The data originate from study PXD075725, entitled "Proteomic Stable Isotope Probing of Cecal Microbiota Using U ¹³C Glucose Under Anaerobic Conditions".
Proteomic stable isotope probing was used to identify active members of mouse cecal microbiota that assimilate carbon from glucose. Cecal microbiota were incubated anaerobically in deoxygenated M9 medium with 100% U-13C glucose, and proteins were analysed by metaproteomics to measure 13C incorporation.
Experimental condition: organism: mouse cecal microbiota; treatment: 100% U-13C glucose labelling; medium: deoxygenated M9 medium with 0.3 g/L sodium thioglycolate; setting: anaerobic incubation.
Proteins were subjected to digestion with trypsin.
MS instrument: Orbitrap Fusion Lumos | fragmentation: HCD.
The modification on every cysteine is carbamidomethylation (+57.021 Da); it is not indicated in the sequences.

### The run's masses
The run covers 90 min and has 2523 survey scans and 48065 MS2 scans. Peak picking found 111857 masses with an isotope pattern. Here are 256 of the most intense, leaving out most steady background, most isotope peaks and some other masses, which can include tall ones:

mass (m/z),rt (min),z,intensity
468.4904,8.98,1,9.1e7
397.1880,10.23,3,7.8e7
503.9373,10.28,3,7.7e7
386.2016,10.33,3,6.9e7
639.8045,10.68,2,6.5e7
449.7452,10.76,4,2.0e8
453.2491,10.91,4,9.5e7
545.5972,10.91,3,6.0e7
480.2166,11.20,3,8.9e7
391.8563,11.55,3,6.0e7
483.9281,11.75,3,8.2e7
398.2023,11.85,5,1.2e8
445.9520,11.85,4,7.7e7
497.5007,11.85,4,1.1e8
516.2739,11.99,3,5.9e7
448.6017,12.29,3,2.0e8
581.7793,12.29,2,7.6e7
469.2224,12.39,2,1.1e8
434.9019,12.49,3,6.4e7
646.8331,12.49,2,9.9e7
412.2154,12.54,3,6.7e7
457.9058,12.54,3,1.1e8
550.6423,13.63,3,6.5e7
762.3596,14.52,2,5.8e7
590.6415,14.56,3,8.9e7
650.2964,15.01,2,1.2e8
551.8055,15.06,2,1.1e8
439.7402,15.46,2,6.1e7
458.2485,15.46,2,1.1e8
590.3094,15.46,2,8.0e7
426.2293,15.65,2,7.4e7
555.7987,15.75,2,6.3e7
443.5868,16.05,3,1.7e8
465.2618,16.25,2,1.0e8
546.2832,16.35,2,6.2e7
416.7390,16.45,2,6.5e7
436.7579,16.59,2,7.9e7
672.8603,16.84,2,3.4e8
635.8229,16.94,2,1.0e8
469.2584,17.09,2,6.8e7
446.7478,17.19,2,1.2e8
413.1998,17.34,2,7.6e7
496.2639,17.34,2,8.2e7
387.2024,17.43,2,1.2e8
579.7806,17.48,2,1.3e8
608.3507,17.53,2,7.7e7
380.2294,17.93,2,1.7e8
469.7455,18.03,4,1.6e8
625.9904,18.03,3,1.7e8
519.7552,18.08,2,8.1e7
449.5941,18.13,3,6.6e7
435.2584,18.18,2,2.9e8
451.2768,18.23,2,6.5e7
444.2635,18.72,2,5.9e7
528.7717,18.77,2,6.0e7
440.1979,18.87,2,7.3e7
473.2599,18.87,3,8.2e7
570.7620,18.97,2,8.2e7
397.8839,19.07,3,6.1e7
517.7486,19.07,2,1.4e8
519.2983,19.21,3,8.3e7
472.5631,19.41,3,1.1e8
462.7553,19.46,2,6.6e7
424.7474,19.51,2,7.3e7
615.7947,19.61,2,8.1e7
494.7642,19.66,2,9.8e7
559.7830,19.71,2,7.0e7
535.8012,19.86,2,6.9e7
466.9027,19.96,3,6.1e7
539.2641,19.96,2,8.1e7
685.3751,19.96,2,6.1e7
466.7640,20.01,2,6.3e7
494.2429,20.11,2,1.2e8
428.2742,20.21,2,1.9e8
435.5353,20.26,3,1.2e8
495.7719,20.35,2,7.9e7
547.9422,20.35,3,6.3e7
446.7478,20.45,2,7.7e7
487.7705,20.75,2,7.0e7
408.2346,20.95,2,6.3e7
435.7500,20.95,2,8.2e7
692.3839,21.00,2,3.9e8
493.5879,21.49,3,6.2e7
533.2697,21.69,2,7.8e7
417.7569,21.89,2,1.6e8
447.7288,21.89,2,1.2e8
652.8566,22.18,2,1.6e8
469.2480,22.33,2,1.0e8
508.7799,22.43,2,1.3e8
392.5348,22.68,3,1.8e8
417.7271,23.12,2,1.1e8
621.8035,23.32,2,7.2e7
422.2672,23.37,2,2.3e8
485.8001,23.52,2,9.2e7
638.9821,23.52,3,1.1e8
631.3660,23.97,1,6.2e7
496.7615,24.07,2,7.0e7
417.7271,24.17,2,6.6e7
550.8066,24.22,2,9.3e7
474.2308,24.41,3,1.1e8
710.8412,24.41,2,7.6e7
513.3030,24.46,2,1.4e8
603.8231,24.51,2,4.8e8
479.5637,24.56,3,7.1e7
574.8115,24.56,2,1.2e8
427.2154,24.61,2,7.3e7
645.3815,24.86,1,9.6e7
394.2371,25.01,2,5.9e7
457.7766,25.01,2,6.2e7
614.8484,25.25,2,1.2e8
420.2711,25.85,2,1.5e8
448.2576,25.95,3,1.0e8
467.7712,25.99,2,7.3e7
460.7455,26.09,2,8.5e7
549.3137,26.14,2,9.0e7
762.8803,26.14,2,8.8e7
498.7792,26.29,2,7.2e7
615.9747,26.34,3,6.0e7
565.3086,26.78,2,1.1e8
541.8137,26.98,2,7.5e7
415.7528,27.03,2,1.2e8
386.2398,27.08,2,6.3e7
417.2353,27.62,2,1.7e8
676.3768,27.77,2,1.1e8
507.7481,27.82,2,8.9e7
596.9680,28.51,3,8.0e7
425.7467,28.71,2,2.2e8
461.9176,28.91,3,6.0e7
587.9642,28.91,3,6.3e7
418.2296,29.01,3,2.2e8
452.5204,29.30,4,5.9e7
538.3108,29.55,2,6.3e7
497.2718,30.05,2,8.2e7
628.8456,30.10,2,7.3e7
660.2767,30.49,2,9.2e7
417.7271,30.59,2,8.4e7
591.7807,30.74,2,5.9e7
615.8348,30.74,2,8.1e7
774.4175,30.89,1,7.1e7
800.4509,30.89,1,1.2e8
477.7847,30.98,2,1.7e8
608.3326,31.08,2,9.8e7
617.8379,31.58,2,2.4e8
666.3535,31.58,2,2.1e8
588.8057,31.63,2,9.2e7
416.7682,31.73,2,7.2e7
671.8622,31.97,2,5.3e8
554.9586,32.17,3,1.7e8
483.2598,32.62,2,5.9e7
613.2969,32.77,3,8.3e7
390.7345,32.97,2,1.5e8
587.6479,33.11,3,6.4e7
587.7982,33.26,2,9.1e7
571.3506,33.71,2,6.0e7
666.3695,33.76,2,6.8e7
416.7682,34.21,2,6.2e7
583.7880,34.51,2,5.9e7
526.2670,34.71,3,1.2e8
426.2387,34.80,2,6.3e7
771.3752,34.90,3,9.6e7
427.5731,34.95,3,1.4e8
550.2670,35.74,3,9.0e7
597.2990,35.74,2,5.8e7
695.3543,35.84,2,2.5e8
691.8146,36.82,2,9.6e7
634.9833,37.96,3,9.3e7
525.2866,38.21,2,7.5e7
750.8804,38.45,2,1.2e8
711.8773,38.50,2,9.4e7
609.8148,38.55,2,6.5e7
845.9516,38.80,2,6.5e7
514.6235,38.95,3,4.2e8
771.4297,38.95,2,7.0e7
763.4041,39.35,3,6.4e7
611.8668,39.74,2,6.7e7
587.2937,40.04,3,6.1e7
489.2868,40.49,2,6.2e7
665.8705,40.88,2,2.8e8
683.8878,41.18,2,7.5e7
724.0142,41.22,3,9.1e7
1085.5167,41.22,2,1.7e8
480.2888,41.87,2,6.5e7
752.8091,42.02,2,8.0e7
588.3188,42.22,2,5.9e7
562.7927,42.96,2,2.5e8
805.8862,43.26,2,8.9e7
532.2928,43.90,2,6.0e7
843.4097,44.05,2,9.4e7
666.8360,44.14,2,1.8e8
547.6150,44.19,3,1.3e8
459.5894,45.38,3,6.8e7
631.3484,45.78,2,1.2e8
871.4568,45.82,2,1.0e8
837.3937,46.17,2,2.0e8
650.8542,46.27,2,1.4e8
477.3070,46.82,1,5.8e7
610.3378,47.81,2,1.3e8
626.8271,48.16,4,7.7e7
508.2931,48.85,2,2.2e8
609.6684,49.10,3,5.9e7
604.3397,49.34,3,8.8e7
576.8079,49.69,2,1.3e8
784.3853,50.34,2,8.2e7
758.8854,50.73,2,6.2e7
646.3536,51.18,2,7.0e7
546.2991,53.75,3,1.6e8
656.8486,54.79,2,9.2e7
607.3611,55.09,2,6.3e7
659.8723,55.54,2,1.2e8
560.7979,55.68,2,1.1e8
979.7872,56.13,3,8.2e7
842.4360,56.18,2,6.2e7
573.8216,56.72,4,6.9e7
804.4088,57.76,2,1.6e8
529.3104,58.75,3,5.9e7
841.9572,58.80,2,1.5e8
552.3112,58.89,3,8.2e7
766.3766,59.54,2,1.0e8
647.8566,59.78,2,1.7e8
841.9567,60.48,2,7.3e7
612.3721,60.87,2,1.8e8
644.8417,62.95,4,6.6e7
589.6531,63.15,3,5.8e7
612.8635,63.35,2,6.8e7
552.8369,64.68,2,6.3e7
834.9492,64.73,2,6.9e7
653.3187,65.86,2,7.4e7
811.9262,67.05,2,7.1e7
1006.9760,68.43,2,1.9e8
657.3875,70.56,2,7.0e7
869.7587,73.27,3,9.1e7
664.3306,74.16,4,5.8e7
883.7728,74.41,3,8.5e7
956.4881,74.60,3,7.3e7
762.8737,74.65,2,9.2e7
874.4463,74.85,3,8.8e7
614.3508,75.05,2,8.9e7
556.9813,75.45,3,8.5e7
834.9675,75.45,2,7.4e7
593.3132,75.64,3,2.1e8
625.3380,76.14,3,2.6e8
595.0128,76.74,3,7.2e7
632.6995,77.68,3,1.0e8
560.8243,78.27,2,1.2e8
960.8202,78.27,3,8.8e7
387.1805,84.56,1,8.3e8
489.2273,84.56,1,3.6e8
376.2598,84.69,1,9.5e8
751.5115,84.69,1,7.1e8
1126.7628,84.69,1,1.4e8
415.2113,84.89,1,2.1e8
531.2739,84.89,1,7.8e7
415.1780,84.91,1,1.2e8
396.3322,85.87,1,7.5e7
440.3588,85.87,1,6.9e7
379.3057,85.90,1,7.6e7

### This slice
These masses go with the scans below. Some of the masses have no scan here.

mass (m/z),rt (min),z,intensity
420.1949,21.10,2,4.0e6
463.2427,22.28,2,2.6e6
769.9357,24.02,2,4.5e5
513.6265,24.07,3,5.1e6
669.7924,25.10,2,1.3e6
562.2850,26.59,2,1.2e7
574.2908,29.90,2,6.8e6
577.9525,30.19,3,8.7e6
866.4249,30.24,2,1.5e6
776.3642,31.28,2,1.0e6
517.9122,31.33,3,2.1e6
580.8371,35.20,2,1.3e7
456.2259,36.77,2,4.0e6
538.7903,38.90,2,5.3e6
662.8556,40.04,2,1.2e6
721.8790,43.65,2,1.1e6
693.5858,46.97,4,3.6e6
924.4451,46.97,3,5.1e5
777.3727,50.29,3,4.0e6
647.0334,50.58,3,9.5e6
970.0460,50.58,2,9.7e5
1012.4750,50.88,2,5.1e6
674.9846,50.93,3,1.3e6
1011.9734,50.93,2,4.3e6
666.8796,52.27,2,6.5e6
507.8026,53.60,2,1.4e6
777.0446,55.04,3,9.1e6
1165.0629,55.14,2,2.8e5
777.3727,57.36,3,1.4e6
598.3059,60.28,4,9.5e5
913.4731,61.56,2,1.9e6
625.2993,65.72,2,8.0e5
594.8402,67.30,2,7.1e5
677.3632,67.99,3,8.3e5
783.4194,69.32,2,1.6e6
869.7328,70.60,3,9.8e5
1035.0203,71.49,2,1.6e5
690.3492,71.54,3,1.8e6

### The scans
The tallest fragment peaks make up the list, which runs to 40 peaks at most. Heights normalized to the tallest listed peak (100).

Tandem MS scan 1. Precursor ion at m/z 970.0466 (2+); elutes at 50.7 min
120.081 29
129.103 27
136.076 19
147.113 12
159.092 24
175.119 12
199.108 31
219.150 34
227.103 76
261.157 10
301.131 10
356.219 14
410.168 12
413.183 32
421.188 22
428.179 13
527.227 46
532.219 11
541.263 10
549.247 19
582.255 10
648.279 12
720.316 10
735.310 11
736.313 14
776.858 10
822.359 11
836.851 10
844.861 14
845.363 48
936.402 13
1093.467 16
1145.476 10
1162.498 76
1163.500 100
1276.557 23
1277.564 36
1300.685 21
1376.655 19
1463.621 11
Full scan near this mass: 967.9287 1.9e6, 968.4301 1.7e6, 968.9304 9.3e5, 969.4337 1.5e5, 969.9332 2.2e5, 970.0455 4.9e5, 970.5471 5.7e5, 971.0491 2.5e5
Fragment ions: 175.119 = y1, 1300.685 = y11, 356.219 = b3
Proposed sequence: LIEIVAPNKETIDSLQR
Conf.: about even, 60%
Not ruled out: PTLAANRPAIVRRTMGSK [less likely, 10%]; something else [less likely, 30%]

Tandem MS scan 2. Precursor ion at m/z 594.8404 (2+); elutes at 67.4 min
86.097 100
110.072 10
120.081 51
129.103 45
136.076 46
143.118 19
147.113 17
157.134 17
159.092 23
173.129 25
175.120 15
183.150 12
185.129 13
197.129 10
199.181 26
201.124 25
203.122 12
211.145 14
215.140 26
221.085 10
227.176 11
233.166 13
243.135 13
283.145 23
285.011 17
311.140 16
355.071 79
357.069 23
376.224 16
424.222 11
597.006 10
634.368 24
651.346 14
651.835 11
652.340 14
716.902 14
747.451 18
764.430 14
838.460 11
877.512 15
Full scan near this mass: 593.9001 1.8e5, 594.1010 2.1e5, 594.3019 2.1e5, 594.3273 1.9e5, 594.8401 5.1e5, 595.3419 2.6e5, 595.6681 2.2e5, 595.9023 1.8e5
Fragment ions: 175.120 = y1, 634.368 = y5, 747.451 = y6, 243.135 = b2, 424.222 = b4-H2O, 215.140 = a2, 86.097 = L/I immonium, 120.081 = F immonium
Proposed sequence: ELAQIFQALR
Conf.: highly likely, 90%
Not ruled out: -

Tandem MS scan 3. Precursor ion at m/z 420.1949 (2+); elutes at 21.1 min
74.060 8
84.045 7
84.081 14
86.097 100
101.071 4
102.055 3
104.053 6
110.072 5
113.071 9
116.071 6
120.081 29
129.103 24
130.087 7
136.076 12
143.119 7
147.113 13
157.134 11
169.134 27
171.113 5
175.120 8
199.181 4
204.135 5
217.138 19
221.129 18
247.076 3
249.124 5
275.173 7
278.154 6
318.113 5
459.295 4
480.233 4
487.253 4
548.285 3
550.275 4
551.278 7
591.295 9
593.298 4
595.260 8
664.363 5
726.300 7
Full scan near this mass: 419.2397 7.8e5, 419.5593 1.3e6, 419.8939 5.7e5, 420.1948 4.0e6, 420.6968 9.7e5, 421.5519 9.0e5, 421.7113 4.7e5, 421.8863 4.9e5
Fragment ions: 147.113 = y1, 278.154 = y2, 480.233 = y4, 595.260 = y5, 726.300 = y6, 129.103 = y1-H2O, 130.087 = y1-NH3, 217.138 = a2, 318.113 = int DMA, 84.081 = K-NH3 immonium, 86.097 = L/I immonium, 104.053 = M immonium
Proposed sequence: IMDMAMK
Conf.: almost certain, 99%
Not ruled out: -

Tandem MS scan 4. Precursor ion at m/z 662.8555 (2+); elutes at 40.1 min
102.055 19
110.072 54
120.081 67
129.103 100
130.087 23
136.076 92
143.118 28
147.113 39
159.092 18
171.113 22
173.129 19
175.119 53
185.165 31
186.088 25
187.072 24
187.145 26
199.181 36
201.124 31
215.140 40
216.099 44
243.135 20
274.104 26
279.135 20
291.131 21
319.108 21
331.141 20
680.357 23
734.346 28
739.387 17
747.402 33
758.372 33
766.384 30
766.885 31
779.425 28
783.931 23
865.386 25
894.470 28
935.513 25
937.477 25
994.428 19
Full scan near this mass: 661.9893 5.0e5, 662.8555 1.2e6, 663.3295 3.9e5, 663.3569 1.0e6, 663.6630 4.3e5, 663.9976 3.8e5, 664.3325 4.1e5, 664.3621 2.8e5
Fragment ions: 291.131 = y3, 680.357 = b6, 779.425 = b7, 935.513 = b9, 186.088 = y2-H2O, 187.072 = y2-NH3, 274.104 = y3-NH3, 758.372 = y8-H2O, 110.072 = H immonium
Proposed sequence: ALIHNMVVGVSQG
Conf.: more likely than not, 80%
Not ruled out: something else [less likely, 20%]

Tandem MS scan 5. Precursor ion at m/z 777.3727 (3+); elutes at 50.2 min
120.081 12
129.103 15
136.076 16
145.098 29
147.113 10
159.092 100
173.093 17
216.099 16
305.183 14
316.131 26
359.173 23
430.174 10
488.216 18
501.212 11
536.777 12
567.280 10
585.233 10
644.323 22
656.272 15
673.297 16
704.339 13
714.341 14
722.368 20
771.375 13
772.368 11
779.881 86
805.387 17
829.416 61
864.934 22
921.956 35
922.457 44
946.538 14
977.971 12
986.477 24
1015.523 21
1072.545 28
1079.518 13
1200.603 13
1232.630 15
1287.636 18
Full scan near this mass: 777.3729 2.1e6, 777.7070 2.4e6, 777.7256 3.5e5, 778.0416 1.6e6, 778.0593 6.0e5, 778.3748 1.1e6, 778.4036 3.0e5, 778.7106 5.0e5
Fragment ions: 147.113 = y1, 305.183 = y3, 567.280 = y5, 704.339 = y6, 805.387 = y7, 1015.523 = y9, 1072.545 = y10, 536.777 = y10++, 1200.603 = y12, 1287.636 = y13, 644.323 = y13++, 722.368 = y15++, 779.881 = y16++, 829.416 = y17++, 864.934 = y18++, 921.956 = y19++, 986.477 = y20++, 1079.518 = y21++, 173.093 = b2, 359.173 = b3, 488.216 = b4, 673.297 = b6, 772.368 = b7, 129.103 = y1-H2O, 977.971 = y20-NH3++, 585.233 = b5-NH3, 656.272 = b6-NH3, 145.098 = a2, 771.375 = precursor-H2O+++, 216.099 = int SGA, 316.131 = int WE, 430.174 = int WEN, 501.212 = int AWEN, 120.081 = F immonium, 159.092 = W immonium, 922.457 = y19++ iso1
Proposed sequence: TAWENAVN[+0.9840]GVSGAGPITHFDASK
Conf.: almost certain, 98%
Not ruled out: -

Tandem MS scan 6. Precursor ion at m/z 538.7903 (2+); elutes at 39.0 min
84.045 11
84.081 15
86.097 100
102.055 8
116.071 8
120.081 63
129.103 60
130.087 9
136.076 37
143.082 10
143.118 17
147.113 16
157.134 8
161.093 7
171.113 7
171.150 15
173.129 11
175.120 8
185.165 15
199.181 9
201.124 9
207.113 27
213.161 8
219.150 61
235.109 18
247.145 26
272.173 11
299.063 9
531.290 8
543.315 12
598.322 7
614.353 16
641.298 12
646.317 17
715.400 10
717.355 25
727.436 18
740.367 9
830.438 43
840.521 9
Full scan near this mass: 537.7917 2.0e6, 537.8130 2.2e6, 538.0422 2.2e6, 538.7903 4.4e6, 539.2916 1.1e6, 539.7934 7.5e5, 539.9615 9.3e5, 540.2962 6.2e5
Fragment ions: 175.120 = y1, 531.290 = y4, 646.317 = y5, 717.355 = y6, 830.438 = y7, 247.145 = b2, 219.150 = a2, 185.165 = int VL-CO, 213.161 = int VL, 84.045 = E-H2O immonium, 86.097 = L/I immonium, 102.055 = E immonium, 120.081 = F immonium
Proposed sequence: FVLADEINR
Conf.: almost certain, 99%
Not ruled out: -

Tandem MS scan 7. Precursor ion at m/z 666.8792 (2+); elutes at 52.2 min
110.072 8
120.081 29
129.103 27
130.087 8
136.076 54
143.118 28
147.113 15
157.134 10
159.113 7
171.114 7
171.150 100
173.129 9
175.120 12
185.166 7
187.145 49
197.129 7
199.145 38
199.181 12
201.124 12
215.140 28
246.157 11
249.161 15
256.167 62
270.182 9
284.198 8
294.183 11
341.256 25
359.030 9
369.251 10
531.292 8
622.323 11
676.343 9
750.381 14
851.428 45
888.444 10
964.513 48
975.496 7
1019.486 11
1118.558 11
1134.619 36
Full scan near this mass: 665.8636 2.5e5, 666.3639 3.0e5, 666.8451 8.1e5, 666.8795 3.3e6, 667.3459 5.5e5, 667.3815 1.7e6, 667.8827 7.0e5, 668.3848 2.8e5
Fragment ions: 147.113 = y1, 294.183 = y2, 622.323 = y5, 750.381 = y6, 851.428 = y7, 964.513 = y8, 1134.619 = y10, 199.145 = b2, 256.167 = b3, 369.251 = b4, 129.103 = y1-H2O, 130.087 = y1-NH3, 171.150 = a2, 341.256 = a4, 143.118 = int GI-CO, 171.114 = int GI, 187.145 = int LT-CO, 197.129 = int LT-H2O, 215.140 = int LT, 270.182 = int VGI, 284.198 = int GIL, 120.081 = F immonium
Proposed sequence: VVGILTQNDVFK
Conf.: almost certain, 99%
Not ruled out: -

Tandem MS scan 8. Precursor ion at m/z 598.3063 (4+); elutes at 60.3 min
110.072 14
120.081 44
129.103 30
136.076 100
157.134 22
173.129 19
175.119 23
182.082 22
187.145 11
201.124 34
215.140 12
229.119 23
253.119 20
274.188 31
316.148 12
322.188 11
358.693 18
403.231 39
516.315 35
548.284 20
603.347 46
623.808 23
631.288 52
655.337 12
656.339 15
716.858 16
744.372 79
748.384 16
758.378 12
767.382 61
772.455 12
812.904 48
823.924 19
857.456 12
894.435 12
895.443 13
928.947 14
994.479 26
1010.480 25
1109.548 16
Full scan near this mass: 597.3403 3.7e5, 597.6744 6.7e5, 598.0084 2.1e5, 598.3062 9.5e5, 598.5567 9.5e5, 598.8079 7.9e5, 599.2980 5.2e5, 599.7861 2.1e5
Fragment ions: 175.119 = y1, 274.188 = y2, 403.231 = y3, 516.315 = y4, 603.347 = y5, 1010.480 = y8, 1109.548 = y9, 623.808 = y10++, 716.858 = y12++, 767.382 = y13++, 823.924 = y14++, 631.288 = b5, 316.148 = b5++, 744.372 = b6, 857.456 = b7, 748.384 = b13++, 812.904 = b14++, 894.435 = b15++, 758.378 = y13-H2O++, 928.947 = b16-H2O++, 173.129 = int SL-CO, 187.145 = int LT-CO, 201.124 = int SL, 215.140 = int LT, 229.119 = int DI, 110.072 = H immonium, 136.076 = Y immonium
Proposed sequence: MVREDILTSVHVDEYSLEVR
Conf.: almost certain, 99%
Not ruled out: -

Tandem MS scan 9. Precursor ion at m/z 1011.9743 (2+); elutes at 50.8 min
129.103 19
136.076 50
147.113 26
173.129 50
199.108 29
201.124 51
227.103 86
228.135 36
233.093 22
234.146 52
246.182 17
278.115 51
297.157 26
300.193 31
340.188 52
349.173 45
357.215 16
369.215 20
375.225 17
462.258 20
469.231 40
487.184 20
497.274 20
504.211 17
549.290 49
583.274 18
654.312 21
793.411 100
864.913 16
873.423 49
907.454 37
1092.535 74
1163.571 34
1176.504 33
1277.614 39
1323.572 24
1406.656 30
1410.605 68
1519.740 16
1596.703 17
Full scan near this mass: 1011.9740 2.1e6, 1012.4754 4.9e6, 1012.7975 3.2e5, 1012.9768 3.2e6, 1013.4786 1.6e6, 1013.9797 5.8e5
Fragment ions: 147.113 = y1, 234.146 = y2, 349.173 = y3, 462.258 = y4, 549.290 = y5, 793.411 = y7, 907.454 = y8, 1092.535 = y10, 1163.571 = y11, 1277.614 = y12, 1406.656 = y13, 1519.740 = y14, 873.423 = y16++, 278.115 = b2, 504.211 = b4, 129.103 = y1-H2O, 864.913 = y16-NH3++, 487.184 = b4-NH3, 173.129 = int SL-CO, 199.108 = int PE-CO, 201.124 = int SL, 227.103 = int PE, 340.188 = int PEL, 469.231 = int PELE, 583.274 = int PELEN, 654.312 = int PELENA, 136.076 = Y immonium
Proposed sequence: YNPELENAGQNPFSLDSK
Conf.: almost certain, 99%
Not ruled out: -

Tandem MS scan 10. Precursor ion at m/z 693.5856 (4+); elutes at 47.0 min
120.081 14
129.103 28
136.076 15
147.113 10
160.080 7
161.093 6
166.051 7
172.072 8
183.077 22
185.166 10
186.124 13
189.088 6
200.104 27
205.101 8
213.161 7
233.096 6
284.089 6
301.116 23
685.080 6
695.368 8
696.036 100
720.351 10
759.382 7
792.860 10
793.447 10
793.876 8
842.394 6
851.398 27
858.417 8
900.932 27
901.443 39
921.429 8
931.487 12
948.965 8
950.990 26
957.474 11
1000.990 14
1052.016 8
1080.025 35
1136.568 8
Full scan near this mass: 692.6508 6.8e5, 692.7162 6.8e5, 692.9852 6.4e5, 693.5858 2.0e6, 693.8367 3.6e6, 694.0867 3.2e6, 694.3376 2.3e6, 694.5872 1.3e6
Fragment ions: 147.113 = y1, 851.398 = y14++, 900.932 = y15++, 957.474 = y16++, 1000.990 = y17++, 1080.025 = y19++, 720.351 = y19+++, 1136.568 = y20++, 200.104 = b2, 129.103 = y1-H2O, 842.394 = y14-H2O++, 948.965 = y16-NH3++, 183.077 = b2-NH3, 301.116 = int GNE, 136.076 = Y immonium
Proposed sequence: AQGNEIGTSLVDDSKVDYCKEMIAK
Conf.: highly likely, 90%
Not ruled out: -

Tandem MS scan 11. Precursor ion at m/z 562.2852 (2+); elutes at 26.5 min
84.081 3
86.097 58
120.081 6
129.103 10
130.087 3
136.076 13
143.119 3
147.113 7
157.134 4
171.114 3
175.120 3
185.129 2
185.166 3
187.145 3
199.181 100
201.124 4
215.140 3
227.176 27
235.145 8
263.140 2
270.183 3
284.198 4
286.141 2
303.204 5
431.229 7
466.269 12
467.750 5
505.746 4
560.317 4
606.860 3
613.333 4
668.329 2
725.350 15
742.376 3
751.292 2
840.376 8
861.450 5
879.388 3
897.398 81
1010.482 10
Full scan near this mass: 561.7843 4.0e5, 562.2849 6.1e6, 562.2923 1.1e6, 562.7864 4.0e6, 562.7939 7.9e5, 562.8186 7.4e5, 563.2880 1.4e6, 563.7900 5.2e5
Fragment ions: 147.113 = y1, 303.204 = y3, 466.269 = y4, 668.329 = y6, 725.350 = y7, 840.376 = y8, 897.398 = y9, 1010.482 = y10, 505.746 = y10++, 227.176 = b2, 284.198 = b3, 129.103 = y1-H2O, 130.087 = y1-NH3, 879.388 = y9-H2O, 199.181 = a2, 143.119 = int LG-CO, 171.114 = int LG, 286.141 = int LGD, 84.081 = K-NH3 immonium, 86.097 = L/I immonium, 136.076 = Y immonium
Proposed sequence: LLGDGSDYGVK
Conf.: almost certain, 99%
Not ruled out: -

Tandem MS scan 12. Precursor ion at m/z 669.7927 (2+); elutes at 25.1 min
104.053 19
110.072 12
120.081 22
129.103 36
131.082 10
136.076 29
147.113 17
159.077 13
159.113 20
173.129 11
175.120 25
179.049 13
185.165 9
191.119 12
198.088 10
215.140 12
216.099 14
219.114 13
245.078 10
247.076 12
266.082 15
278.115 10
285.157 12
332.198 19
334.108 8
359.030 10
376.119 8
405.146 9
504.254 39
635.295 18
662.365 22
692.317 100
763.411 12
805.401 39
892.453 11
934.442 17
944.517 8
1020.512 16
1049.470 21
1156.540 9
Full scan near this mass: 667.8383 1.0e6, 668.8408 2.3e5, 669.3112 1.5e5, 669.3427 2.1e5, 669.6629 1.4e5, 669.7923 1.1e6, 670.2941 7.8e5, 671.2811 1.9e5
Fragment ions: 175.120 = y1, 504.254 = y5, 635.295 = y6, 692.317 = y7, 805.401 = y8, 934.442 = y9, 1049.470 = y10, 159.077 = b2, 405.146 = b4, 131.082 = a2, 198.088 = int TN-H2O, 216.099 = int TN, 245.078 = int DE, 247.076 = int MD, 334.108 = int SMD, 376.119 = int MDE, 104.053 = M immonium
Proposed sequence: ASMDELGMGGTNR
Conf.: almost certain, 99%
Not ruled out: -

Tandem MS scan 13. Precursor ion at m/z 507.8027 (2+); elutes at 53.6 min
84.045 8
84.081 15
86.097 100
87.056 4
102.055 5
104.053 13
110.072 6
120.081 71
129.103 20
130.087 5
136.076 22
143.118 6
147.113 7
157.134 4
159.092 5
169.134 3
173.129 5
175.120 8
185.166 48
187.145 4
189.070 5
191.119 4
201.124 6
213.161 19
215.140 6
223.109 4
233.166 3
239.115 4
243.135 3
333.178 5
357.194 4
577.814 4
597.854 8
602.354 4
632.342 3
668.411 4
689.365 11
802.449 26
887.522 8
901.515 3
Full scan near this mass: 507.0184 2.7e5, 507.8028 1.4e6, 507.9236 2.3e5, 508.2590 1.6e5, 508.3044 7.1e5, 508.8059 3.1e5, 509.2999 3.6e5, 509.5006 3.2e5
Fragment ions: 147.113 = y1, 333.178 = y3, 632.342 = y5, 689.365 = y6, 802.449 = y7, 901.515 = y8, 213.161 = b2, 129.103 = y1-H2O, 130.087 = y1-NH3, 185.166 = a2, 357.194 = int LGW, 84.081 = K-NH3 immonium, 86.097 = L/I immonium, 159.092 = W immonium
Proposed sequence: IVLGWIADK
Conf.: almost certain, 99%
Not ruled out: -

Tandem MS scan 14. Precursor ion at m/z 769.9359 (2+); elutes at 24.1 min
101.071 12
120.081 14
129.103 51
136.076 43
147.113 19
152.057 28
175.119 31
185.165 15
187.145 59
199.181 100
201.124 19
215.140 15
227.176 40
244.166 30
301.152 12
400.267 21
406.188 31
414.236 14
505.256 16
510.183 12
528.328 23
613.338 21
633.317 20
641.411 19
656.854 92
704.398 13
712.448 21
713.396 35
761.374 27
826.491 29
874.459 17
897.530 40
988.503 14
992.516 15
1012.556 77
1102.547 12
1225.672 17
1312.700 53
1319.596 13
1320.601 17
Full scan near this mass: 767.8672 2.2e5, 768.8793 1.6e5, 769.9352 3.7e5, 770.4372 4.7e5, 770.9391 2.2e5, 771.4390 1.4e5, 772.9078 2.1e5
Fragment ions: 147.113 = y1, 244.166 = y2, 400.267 = y3, 528.328 = y4, 641.411 = y5, 712.448 = y6, 826.491 = y7, 897.530 = y8, 1012.556 = y9, 1225.672 = y12, 613.338 = y12++, 1312.700 = y13, 656.854 = y13++, 227.176 = b2, 129.103 = y1-H2O, 704.398 = y14-H2O++, 199.181 = a2, 201.124 = int LS, 301.152 = int SGGV, 101.071 = Q immonium
Proposed sequence: ILSGGVDANALQRPK
Conf.: almost certain, 99%
Not ruled out: -

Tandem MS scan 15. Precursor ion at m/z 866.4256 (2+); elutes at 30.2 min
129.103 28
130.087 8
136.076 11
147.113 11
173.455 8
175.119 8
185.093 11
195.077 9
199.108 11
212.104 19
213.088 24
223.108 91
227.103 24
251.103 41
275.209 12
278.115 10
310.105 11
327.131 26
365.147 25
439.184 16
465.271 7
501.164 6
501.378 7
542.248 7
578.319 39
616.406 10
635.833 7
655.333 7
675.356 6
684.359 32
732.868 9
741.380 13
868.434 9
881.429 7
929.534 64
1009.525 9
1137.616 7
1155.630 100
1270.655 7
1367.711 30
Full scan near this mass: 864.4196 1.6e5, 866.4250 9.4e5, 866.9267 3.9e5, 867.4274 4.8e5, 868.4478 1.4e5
Fragment ions: 147.113 = y1, 275.209 = y2, 501.378 = y4, 616.406 = y5, 929.534 = y8, 465.271 = y8++, 1155.630 = y10, 578.319 = y10++, 1270.655 = y11, 635.833 = y11++, 1367.711 = y12, 684.359 = y12++, 741.380 = y13++, 251.103 = b2, 365.147 = b3, 129.103 = y1-H2O, 130.087 = y1-NH3, 1137.616 = y10-H2O, 675.356 = y12-H2O++, 732.868 = y13-NH3++, 223.108 = a2, 185.093 = int PD-CO, 199.108 = int PT, 212.104 = int NP, 213.088 = int PD, 227.103 = int PE, 278.115 = int YN, 327.131 = int NPD, 439.184 = int PDPE, 542.248 = int PTDDL, 655.333 = int PTDDLL, 136.076 = Y immonium
Proposed sequence: SYNPDPEPTDDLLKK
Conf.: almost certain, 99%
Not ruled out: -

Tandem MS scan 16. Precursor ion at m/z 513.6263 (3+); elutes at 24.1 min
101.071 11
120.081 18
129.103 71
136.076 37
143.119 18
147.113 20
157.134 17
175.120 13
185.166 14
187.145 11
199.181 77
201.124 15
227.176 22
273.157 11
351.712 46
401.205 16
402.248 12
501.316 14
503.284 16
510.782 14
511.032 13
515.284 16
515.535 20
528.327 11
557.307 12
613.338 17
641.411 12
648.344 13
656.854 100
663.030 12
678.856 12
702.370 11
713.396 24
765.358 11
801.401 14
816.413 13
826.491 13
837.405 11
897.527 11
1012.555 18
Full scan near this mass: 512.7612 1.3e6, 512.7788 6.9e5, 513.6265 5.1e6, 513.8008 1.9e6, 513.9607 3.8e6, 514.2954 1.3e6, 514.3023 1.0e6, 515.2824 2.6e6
Same neutral mass as scan 14, at another charge and at about the same time. Recurring here: scan 14's y1, y4, y5, y7, y8, y9, y12++ and y13++.
Fragment ions: 147.113 = y1, 528.327 = y4, 641.411 = y5, 826.491 = y7, 897.527 = y8, 1012.555 = y9, 613.338 = y12++, 656.854 = y13++, 227.176 = b2, 129.103 = y1-H2O, 199.181 = a2, 201.124 = int LS, 101.071 = Q immonium
Proposed sequence: ILSGGVDANALQRPK
Conf.: almost certain, 99%
Not ruled out: -

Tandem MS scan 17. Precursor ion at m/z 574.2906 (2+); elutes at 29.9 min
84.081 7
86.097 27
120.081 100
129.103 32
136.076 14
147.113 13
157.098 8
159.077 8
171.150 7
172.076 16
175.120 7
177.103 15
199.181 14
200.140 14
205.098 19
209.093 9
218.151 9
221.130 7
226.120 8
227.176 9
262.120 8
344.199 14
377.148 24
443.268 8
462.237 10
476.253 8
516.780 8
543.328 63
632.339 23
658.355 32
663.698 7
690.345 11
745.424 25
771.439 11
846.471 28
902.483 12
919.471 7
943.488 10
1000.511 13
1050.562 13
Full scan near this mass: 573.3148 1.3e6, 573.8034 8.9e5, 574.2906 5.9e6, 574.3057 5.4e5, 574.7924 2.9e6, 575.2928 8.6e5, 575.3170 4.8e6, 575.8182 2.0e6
Fragment ions: 175.120 = y1, 543.328 = y5, 658.355 = y6, 771.439 = y7, 943.488 = y9, 1000.511 = y10, 205.098 = b2, 262.120 = b3, 377.148 = b4, 177.103 = a2, 86.097 = L/I immonium, 120.081 = F immonium
Proposed sequence: FGGDIDPVTAR
Conf.: almost certain, 99%
Not ruled out: -

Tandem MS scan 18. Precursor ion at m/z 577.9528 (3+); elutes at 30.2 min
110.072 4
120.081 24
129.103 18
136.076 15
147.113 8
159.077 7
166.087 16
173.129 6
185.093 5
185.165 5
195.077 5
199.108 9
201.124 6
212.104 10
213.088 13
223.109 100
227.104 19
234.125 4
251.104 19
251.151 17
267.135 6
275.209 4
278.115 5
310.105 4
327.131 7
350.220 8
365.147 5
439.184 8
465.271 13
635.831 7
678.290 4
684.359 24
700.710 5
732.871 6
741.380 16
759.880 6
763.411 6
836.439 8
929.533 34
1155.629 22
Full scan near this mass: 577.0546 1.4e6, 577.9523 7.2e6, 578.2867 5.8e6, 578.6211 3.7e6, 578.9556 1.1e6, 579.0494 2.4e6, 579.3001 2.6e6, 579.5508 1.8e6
Same neutral mass as scan 15, at another charge and at about the same time. Shared peaks include that scan's y1, y2, y8, y8++, y10, y11++, y12++ and y13++.
Fragment ions: 147.113 = y1, 275.209 = y2, 929.533 = y8, 465.271 = y8++, 1155.629 = y10, 635.831 = y11++, 684.359 = y12++, 741.380 = y13++, 251.104 = b2, 365.147 = b3, 129.103 = y1-H2O, 732.871 = y13-NH3++, 223.109 = a2, 185.093 = int PD-CO, 199.108 = int PT, 212.104 = int NP, 213.088 = int PD, 227.104 = int PE, 278.115 = int YN, 327.131 = int NPD, 439.184 = int PDPE, 136.076 = Y immonium
Proposed sequence: SYNPDPEPTDDLLKK
Conf.: almost certain, 99%
Not ruled out: -

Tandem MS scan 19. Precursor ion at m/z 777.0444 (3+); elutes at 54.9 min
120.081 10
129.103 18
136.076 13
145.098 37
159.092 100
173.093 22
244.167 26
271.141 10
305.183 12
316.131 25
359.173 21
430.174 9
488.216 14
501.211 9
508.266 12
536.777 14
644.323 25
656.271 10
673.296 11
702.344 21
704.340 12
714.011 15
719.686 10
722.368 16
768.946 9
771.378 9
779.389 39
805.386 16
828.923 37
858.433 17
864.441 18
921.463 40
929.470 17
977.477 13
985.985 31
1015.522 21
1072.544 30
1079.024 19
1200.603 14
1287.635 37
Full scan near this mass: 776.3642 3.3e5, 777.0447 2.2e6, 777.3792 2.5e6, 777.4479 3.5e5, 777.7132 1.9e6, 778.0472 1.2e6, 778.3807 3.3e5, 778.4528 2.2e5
Against scan 5, this peptide measures about 0.98 Da lighter. Shared peaks include that scan's y7, y9, y10, y10++, y12, y13, y13++ and y15++. Moved by the same mass, divided by the ion's charge: that scan's y16++ to 779.389, y17++ to 828.923, y18++ to 864.441, y19++ to 921.463, y20++ to 985.985.
Fragment ions: 305.183 = y3, 704.340 = y6, 805.386 = y7, 1015.522 = y9, 508.266 = y9++, 1072.544 = y10, 536.777 = y10++, 1200.603 = y12, 1287.635 = y13, 644.323 = y13++, 722.368 = y15++, 779.389 = y16++, 828.923 = y17++, 864.441 = y18++, 921.463 = y19++, 985.985 = y20++, 1079.024 = y21++, 719.686 = y21+++, 173.093 = b2, 359.173 = b3, 488.216 = b4, 673.296 = b6, 129.103 = y1-H2O, 977.477 = y20-NH3++, 656.271 = b6-NH3, 145.098 = a2, 771.378 = precursor-NH3+++, 271.141 = int VNG, 316.131 = int WE, 430.174 = int WEN, 501.211 = int AWEN, 120.081 = F immonium, 159.092 = W immonium
Proposed sequence: TAWENAVNGVSGAGPITHFDASK
Conf.: almost certain, 99%
Not ruled out: -

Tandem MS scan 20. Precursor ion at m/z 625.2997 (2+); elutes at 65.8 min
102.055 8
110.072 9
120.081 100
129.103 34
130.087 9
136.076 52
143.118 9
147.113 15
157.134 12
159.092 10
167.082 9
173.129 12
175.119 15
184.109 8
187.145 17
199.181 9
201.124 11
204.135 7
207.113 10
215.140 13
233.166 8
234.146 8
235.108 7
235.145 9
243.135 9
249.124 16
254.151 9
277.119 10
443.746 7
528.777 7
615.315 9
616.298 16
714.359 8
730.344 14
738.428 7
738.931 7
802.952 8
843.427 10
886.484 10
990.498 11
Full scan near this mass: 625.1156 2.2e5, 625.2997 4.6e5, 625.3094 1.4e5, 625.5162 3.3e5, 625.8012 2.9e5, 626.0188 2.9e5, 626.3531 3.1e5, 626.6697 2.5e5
Fragment ions: 147.113 = y1, 234.146 = y2, 615.315 = y5, 730.344 = y6, 843.427 = y7, 990.498 = y8, 129.103 = y1-H2O, 130.087 = y1-NH3, 616.298 = precursor-H2O++, 120.081 = F immonium, 136.076 = Y immonium
Proposed sequence: QMFLDYFASK
Conf.: almost certain, 99%
Not ruled out: -

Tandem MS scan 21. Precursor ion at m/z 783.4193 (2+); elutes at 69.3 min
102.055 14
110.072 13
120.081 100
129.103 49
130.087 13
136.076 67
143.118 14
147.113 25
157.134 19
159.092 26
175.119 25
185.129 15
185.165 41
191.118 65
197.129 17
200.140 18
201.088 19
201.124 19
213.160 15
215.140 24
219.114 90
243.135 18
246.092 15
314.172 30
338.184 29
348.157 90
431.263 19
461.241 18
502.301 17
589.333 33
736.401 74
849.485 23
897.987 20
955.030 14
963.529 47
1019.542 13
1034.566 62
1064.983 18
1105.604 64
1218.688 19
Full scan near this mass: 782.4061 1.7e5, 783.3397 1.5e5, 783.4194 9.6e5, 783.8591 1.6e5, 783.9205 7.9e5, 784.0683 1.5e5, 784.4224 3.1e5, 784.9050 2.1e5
Fragment ions: 147.113 = y1, 431.263 = y4, 502.301 = y5, 589.333 = y6, 736.401 = y7, 849.485 = y8, 963.529 = y9, 1034.566 = y10, 1105.604 = y11, 1218.688 = y12, 219.114 = b2, 348.157 = b3, 461.241 = b4, 129.103 = y1-H2O, 130.087 = y1-NH3, 191.118 = a2, 157.134 = int LA-CO, 185.129 = int LA, 201.088 = int AE, 215.140 = int EL-CO, 243.135 = int EL, 314.172 = int AEL, 102.055 = E immonium, 120.081 = F immonium
Proposed sequence: FAELAANIFSANGIK
Conf.: almost certain, 99%
Not ruled out: -

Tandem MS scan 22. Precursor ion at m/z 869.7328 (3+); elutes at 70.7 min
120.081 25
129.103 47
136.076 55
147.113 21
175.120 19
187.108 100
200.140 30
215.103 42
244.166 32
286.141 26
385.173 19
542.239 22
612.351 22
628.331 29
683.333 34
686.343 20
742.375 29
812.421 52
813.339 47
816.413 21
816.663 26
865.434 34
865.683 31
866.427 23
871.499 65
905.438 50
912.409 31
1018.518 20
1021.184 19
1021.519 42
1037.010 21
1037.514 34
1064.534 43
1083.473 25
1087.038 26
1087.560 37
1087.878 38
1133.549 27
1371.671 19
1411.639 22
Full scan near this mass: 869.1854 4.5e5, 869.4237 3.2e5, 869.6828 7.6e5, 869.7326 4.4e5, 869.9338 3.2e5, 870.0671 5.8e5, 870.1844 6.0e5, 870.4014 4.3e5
Fragment ions: 147.113 = y1, 244.166 = y2, 628.331 = y6, 742.375 = y7, 905.438 = y8, 1018.518 = y9, 1133.549 = y10, 1411.639 = y12, 813.339 = b7, 912.409 = b8, 1083.473 = b10, 542.239 = b10++, 129.103 = y1-H2O, 286.141 = int GID, 385.173 = int PATD, 136.076 = Y immonium
Proposed sequence: HMDMQGIVNGIDYDIYNPATDPK
Conf.: almost certain, 99%
Not ruled out: -

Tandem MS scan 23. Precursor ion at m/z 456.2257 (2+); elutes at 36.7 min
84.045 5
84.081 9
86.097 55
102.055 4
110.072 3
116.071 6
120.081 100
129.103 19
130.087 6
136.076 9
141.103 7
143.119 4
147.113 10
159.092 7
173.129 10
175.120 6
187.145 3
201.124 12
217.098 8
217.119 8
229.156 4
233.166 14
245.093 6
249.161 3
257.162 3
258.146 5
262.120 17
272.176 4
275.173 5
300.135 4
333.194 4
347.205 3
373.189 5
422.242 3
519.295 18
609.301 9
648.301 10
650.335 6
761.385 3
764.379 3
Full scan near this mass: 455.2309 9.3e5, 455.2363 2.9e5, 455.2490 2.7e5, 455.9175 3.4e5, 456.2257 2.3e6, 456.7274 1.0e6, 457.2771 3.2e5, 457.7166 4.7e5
Fragment ions: 147.113 = y1, 275.173 = y2, 422.242 = y3, 519.295 = y4, 650.335 = y5, 764.379 = y6, 262.120 = b2, 129.103 = y1-H2O, 130.087 = y1-NH3, 257.162 = y2-H2O, 258.146 = y2-NH3, 245.093 = b2-NH3, 373.189 = int PFQ, 84.045 = Q-NH3 immonium, 84.081 = K-NH3 immonium, 120.081 = F immonium
Proposed sequence: FNMPFQK
Conf.: almost certain, 99%
Not ruled out: -

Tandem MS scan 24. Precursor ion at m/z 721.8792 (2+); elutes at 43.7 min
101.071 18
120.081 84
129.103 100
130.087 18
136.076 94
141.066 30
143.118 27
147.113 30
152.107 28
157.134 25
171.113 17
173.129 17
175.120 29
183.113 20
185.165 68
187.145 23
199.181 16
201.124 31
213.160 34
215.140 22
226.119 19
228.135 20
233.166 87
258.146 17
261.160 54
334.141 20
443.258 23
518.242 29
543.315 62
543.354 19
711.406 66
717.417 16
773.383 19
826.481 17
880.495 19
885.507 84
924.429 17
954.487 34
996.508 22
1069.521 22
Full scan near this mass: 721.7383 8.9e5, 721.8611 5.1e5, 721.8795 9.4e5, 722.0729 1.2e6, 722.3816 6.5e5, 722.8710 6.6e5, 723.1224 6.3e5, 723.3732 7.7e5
Fragment ions: 147.113 = y1, 543.315 = y5, 711.406 = y7, 954.487 = y9, 1069.521 = y10, 261.160 = b2, 129.103 = y1-H2O, 130.087 = y1-NH3, 258.146 = y2-H2O, 233.166 = a2, 226.119 = int APG, 120.081 = F immonium
Proposed sequence: LFIDNEPAPGIEK
Conf.: almost certain, 99%
Not ruled out: -

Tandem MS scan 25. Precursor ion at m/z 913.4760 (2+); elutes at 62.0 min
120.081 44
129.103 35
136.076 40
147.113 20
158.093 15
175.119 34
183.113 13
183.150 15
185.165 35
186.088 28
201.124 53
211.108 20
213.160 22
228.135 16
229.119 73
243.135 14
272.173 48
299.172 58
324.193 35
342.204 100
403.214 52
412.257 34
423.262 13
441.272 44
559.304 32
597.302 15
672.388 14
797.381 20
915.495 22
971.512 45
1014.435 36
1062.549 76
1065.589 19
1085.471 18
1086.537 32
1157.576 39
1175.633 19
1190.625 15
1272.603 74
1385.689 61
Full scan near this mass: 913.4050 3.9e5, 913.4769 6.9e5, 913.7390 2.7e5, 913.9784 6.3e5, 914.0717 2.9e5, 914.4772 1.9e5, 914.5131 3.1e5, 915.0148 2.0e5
Fragment ions: 175.119 = y1, 272.173 = y2, 403.214 = y3, 559.304 = y5, 672.388 = y6, 971.512 = y9, 1086.537 = y10, 1157.576 = y11, 1272.603 = y12, 1385.689 = y13, 229.119 = b2, 342.204 = b3, 441.272 = b4, 158.093 = y1-NH3, 211.108 = b2-H2O, 324.193 = b3-H2O, 423.262 = b4-H2O, 201.124 = a2, 185.165 = int VL-CO, 213.160 = int VL, 299.172 = int QLG
Proposed sequence: EVLVIDADGNQLGVMPR
Conf.: almost certain, 99%
Not ruled out: -
Probable second peptide in the scan: GSQFNQPLLEFSGSCAGCAETSYAR (3+, m/z 913.07): 597.302 = y5, 797.381 = y7, 1014.435 = y9, 1085.471 = y10

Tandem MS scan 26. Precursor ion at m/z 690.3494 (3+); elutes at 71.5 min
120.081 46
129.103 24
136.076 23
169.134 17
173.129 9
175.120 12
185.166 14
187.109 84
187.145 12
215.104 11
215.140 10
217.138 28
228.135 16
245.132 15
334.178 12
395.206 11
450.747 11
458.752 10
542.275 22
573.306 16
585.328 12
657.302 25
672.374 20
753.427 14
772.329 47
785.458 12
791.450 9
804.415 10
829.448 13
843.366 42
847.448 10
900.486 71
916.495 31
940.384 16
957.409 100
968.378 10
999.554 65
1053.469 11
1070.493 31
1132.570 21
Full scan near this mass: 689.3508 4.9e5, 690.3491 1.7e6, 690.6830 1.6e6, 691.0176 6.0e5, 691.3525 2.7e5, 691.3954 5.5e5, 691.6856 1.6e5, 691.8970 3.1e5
Fragment ions: 175.120 = y1, 395.206 = y3, 542.275 = y4, 657.302 = y5, 772.329 = y6, 843.366 = y7, 957.409 = y8, 1070.493 = y9, 215.104 = b2, 585.328 = b5, 829.448 = b7, 900.486 = b8, 450.747 = b8++, 999.554 = b9, 940.384 = y8-NH3, 1053.469 = y9-NH3, 187.109 = a2, 228.135 = int IN, 120.081 = F immonium, 136.076 = Y immonium
Proposed sequence: DVIKEPFAVINADDFYGR
Conf.: almost certain, 99%
Not ruled out: -

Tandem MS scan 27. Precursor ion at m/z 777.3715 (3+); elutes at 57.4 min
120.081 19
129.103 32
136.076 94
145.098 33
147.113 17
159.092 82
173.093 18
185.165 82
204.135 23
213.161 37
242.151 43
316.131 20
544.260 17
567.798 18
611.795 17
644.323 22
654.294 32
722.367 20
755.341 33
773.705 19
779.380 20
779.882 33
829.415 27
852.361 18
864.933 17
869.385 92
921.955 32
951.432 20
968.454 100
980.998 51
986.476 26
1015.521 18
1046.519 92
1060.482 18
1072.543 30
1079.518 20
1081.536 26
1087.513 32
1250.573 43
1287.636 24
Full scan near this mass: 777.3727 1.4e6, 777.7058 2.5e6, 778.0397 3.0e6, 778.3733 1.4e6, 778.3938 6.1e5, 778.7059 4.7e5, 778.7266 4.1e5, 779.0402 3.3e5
Same precursor as scan 5, but 7 min later. Shared peaks include scan 5's y13++, y15++, y16++, y17++, y18++, y19++, y20++ and y21++.
Fragment ions: 147.113 = y1, 1015.521 = y9, 1072.543 = y10, 1287.636 = y13, 644.323 = y13++, 722.367 = y15++, 779.882 = y16++, 829.415 = y17++, 864.933 = y18++, 921.955 = y19++, 986.476 = y20++, 1079.518 = y21++, 173.093 = b2, 129.103 = y1-H2O, 755.341 = b7-NH3, 869.385 = b8-H2O, 145.098 = a2, 120.081 = F immonium, 159.092 = W immonium
Proposed sequence: TAWENAVN[+0.9840]GVSGAGPITHFDASK
Conf.: almost certain, 98%
Not ruled out: -

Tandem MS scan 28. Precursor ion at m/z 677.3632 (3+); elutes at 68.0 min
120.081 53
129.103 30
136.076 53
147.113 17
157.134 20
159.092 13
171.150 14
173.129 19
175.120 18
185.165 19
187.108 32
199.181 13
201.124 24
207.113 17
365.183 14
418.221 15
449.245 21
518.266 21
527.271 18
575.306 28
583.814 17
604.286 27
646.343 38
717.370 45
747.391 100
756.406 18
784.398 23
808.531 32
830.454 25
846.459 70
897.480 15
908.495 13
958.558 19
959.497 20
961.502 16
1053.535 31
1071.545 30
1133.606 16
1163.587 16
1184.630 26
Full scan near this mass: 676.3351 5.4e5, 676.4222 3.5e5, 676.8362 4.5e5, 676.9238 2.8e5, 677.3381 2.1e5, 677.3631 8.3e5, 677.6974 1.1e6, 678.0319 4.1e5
Fragment ions: 147.113 = y1, 575.306 = y5, 646.343 = y6, 747.391 = y7, 846.459 = y8, 1133.606 = y11, 908.495 = y17++, 784.398 = b7, 897.480 = b8, 449.245 = b8++, 1071.545 = b10, 1184.630 = b11, 129.103 = y1-H2O, 201.124 = y2-NH3, 1053.535 = b10-H2O, 527.271 = b10-H2O++, 583.814 = b11-H2O++, 187.108 = a2, 756.406 = a7
Proposed sequence: DVSRPQTLSSLVTAIDEAK
Conf.: almost certain, 99%
Not ruled out: -

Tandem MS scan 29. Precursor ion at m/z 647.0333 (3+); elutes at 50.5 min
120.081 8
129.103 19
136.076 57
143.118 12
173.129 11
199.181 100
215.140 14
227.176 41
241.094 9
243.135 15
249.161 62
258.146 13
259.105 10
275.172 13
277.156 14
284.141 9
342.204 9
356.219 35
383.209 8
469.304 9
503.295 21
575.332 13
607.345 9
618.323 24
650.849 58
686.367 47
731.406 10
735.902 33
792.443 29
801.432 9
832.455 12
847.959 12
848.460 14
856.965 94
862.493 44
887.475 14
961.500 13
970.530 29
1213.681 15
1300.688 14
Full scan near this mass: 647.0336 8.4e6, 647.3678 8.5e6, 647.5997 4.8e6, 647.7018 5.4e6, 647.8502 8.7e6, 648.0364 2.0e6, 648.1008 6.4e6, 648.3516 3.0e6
Fragment ions: 503.295 = y4, 618.323 = y5, 731.406 = y6, 832.455 = y7, 961.500 = y8, 1300.688 = y11, 650.849 = y11++, 686.367 = y12++, 735.902 = y13++, 792.443 = y14++, 856.965 = y15++, 227.176 = b2, 356.219 = b3, 469.304 = b4, 847.959 = y15-H2O++, 848.460 = y15-NH3++, 199.181 = a2, 215.140 = int TI, 243.135 = int IE, 258.146 = int KE, 342.204 = int EIV
Proposed sequence: LIEIVAPNKETIDSLQR
Conf.: almost certain, 99%
Not ruled out: -

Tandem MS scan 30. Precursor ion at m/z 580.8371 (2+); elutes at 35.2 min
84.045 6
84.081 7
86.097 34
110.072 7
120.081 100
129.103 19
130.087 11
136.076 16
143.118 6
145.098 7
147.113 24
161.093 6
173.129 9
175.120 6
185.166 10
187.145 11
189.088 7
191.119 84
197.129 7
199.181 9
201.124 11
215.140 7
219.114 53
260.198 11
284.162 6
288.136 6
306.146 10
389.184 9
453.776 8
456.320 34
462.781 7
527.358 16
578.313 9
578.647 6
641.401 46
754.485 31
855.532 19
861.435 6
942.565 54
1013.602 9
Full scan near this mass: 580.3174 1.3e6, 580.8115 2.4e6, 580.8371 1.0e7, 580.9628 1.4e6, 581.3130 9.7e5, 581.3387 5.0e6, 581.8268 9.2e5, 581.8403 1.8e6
Fragment ions: 147.113 = y1, 260.198 = y2, 456.320 = y4, 527.358 = y5, 641.401 = y6, 754.485 = y7, 855.532 = y8, 942.565 = y9, 1013.602 = y10, 219.114 = b2, 306.146 = b3, 129.103 = y1-H2O, 130.087 = y1-NH3, 462.781 = y9-H2O++, 288.136 = b3-H2O, 389.184 = b4-H2O, 191.119 = a2, 161.093 = int ST-CO, 187.145 = int TL-CO, 189.088 = int ST, 197.129 = int PV, 215.140 = int TL, 84.081 = K-NH3 immonium, 86.097 = L/I immonium, 120.081 = F immonium
Proposed sequence: FASTLNAPVIK
Conf.: almost certain, 99%
Not ruled out: -

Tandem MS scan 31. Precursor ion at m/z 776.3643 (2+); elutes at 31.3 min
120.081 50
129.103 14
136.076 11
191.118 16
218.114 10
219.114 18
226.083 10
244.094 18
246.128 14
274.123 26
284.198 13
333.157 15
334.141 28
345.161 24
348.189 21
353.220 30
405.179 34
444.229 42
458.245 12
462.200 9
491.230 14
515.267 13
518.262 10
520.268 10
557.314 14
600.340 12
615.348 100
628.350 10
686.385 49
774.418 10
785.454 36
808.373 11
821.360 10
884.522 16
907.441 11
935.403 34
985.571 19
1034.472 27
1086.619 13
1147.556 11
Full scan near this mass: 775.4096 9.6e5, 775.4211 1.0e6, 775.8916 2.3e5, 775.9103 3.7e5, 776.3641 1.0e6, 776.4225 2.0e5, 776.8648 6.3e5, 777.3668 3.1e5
Fragment ions: 520.268 = y4, 821.360 = y7, 935.403 = y8, 1034.472 = y9, 1147.556 = y10, 334.141 = b3, 405.179 = b4, 518.262 = b5, 284.198 = int ALV, 120.081 = F immonium
Proposed sequence: DAFALVNADDKCGR
Conf.: highly likely, 90%
Not ruled out: -

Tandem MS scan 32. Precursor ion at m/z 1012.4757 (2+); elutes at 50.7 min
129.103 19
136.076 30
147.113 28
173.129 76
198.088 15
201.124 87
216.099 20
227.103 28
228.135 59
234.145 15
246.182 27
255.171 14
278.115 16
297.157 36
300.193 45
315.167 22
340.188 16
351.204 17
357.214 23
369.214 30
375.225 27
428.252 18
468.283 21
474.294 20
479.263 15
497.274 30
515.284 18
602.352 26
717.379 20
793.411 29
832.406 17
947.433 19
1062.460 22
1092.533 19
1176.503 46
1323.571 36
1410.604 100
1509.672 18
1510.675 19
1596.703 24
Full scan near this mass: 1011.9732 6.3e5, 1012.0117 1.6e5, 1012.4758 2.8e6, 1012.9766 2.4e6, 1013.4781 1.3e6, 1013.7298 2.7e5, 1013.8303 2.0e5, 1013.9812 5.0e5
Fragment ions: 147.113 = y1, 234.145 = y2, 793.411 = y7, 1092.533 = y10, 278.115 = b2, 129.103 = y1-H2O, 136.076 = Y immonium
Proposed sequence: YNPELENAGQNPFSLDSK isolated at M+1
Conf.: more likely than not, 80%
Not ruled out: something else [less likely, 20%]

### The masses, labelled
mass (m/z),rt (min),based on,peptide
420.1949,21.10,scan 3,IMDMAMK
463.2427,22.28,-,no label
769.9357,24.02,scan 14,ILSGGVDANALQRPK
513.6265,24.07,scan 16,ILSGGVDANALQRPK
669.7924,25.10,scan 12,ASMDELGMGGTNR
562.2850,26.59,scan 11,LLGDGSDYGVK
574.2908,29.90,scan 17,FGGDIDPVTAR
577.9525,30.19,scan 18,SYNPDPEPTDDLLKK
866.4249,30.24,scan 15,SYNPDPEPTDDLLKK
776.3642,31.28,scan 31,DAFALVNADDKCGR
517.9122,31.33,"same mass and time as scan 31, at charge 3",DAFALVNADDKCGR
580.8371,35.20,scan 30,FASTLNAPVIK
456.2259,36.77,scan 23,FNMPFQK
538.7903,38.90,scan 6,FVLADEINR
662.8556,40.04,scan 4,ALIHNMVVGVSQG (uncertain)
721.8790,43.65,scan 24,LFIDNEPAPGIEK
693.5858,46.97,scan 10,AQGNEIGTSLVDDSKVDYCKEMIAK
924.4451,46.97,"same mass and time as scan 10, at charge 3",AQGNEIGTSLVDDSKVDYCKEMIAK
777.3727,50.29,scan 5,TAWENAVN[+0.9840]GVSGAGPITHFDASK
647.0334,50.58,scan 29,LIEIVAPNKETIDSLQR
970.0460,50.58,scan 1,LIEIVAPNKETIDSLQR (uncertain)
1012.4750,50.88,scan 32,YNPELENAGQNPFSLDSK isolated at M+1 (uncertain)
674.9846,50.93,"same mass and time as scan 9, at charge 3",YNPELENAGQNPFSLDSK
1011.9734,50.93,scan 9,YNPELENAGQNPFSLDSK
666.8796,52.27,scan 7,VVGILTQNDVFK
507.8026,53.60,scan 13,IVLGWIADK
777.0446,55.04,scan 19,TAWENAVNGVSGAGPITHFDASK
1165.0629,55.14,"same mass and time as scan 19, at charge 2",TAWENAVNGVSGAGPITHFDASK
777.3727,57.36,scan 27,TAWENAVN[+0.9840]GVSGAGPITHFDASK
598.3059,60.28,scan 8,MVREDILTSVHVDEYSLEVR
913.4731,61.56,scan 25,EVLVIDADGNQLGVMPR
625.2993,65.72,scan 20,QMFLDYFASK
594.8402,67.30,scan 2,ELAQIFQALR
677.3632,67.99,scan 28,DVSRPQTLSSLVTAIDEAK
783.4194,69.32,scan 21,FAELAANIFSANGIK
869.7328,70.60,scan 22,HMDMQGIVNGIDYDIYNPATDPK
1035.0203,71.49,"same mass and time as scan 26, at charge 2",DVIKEPFAVINADDFYGR
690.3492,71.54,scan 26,DVIKEPFAVINADDFYGR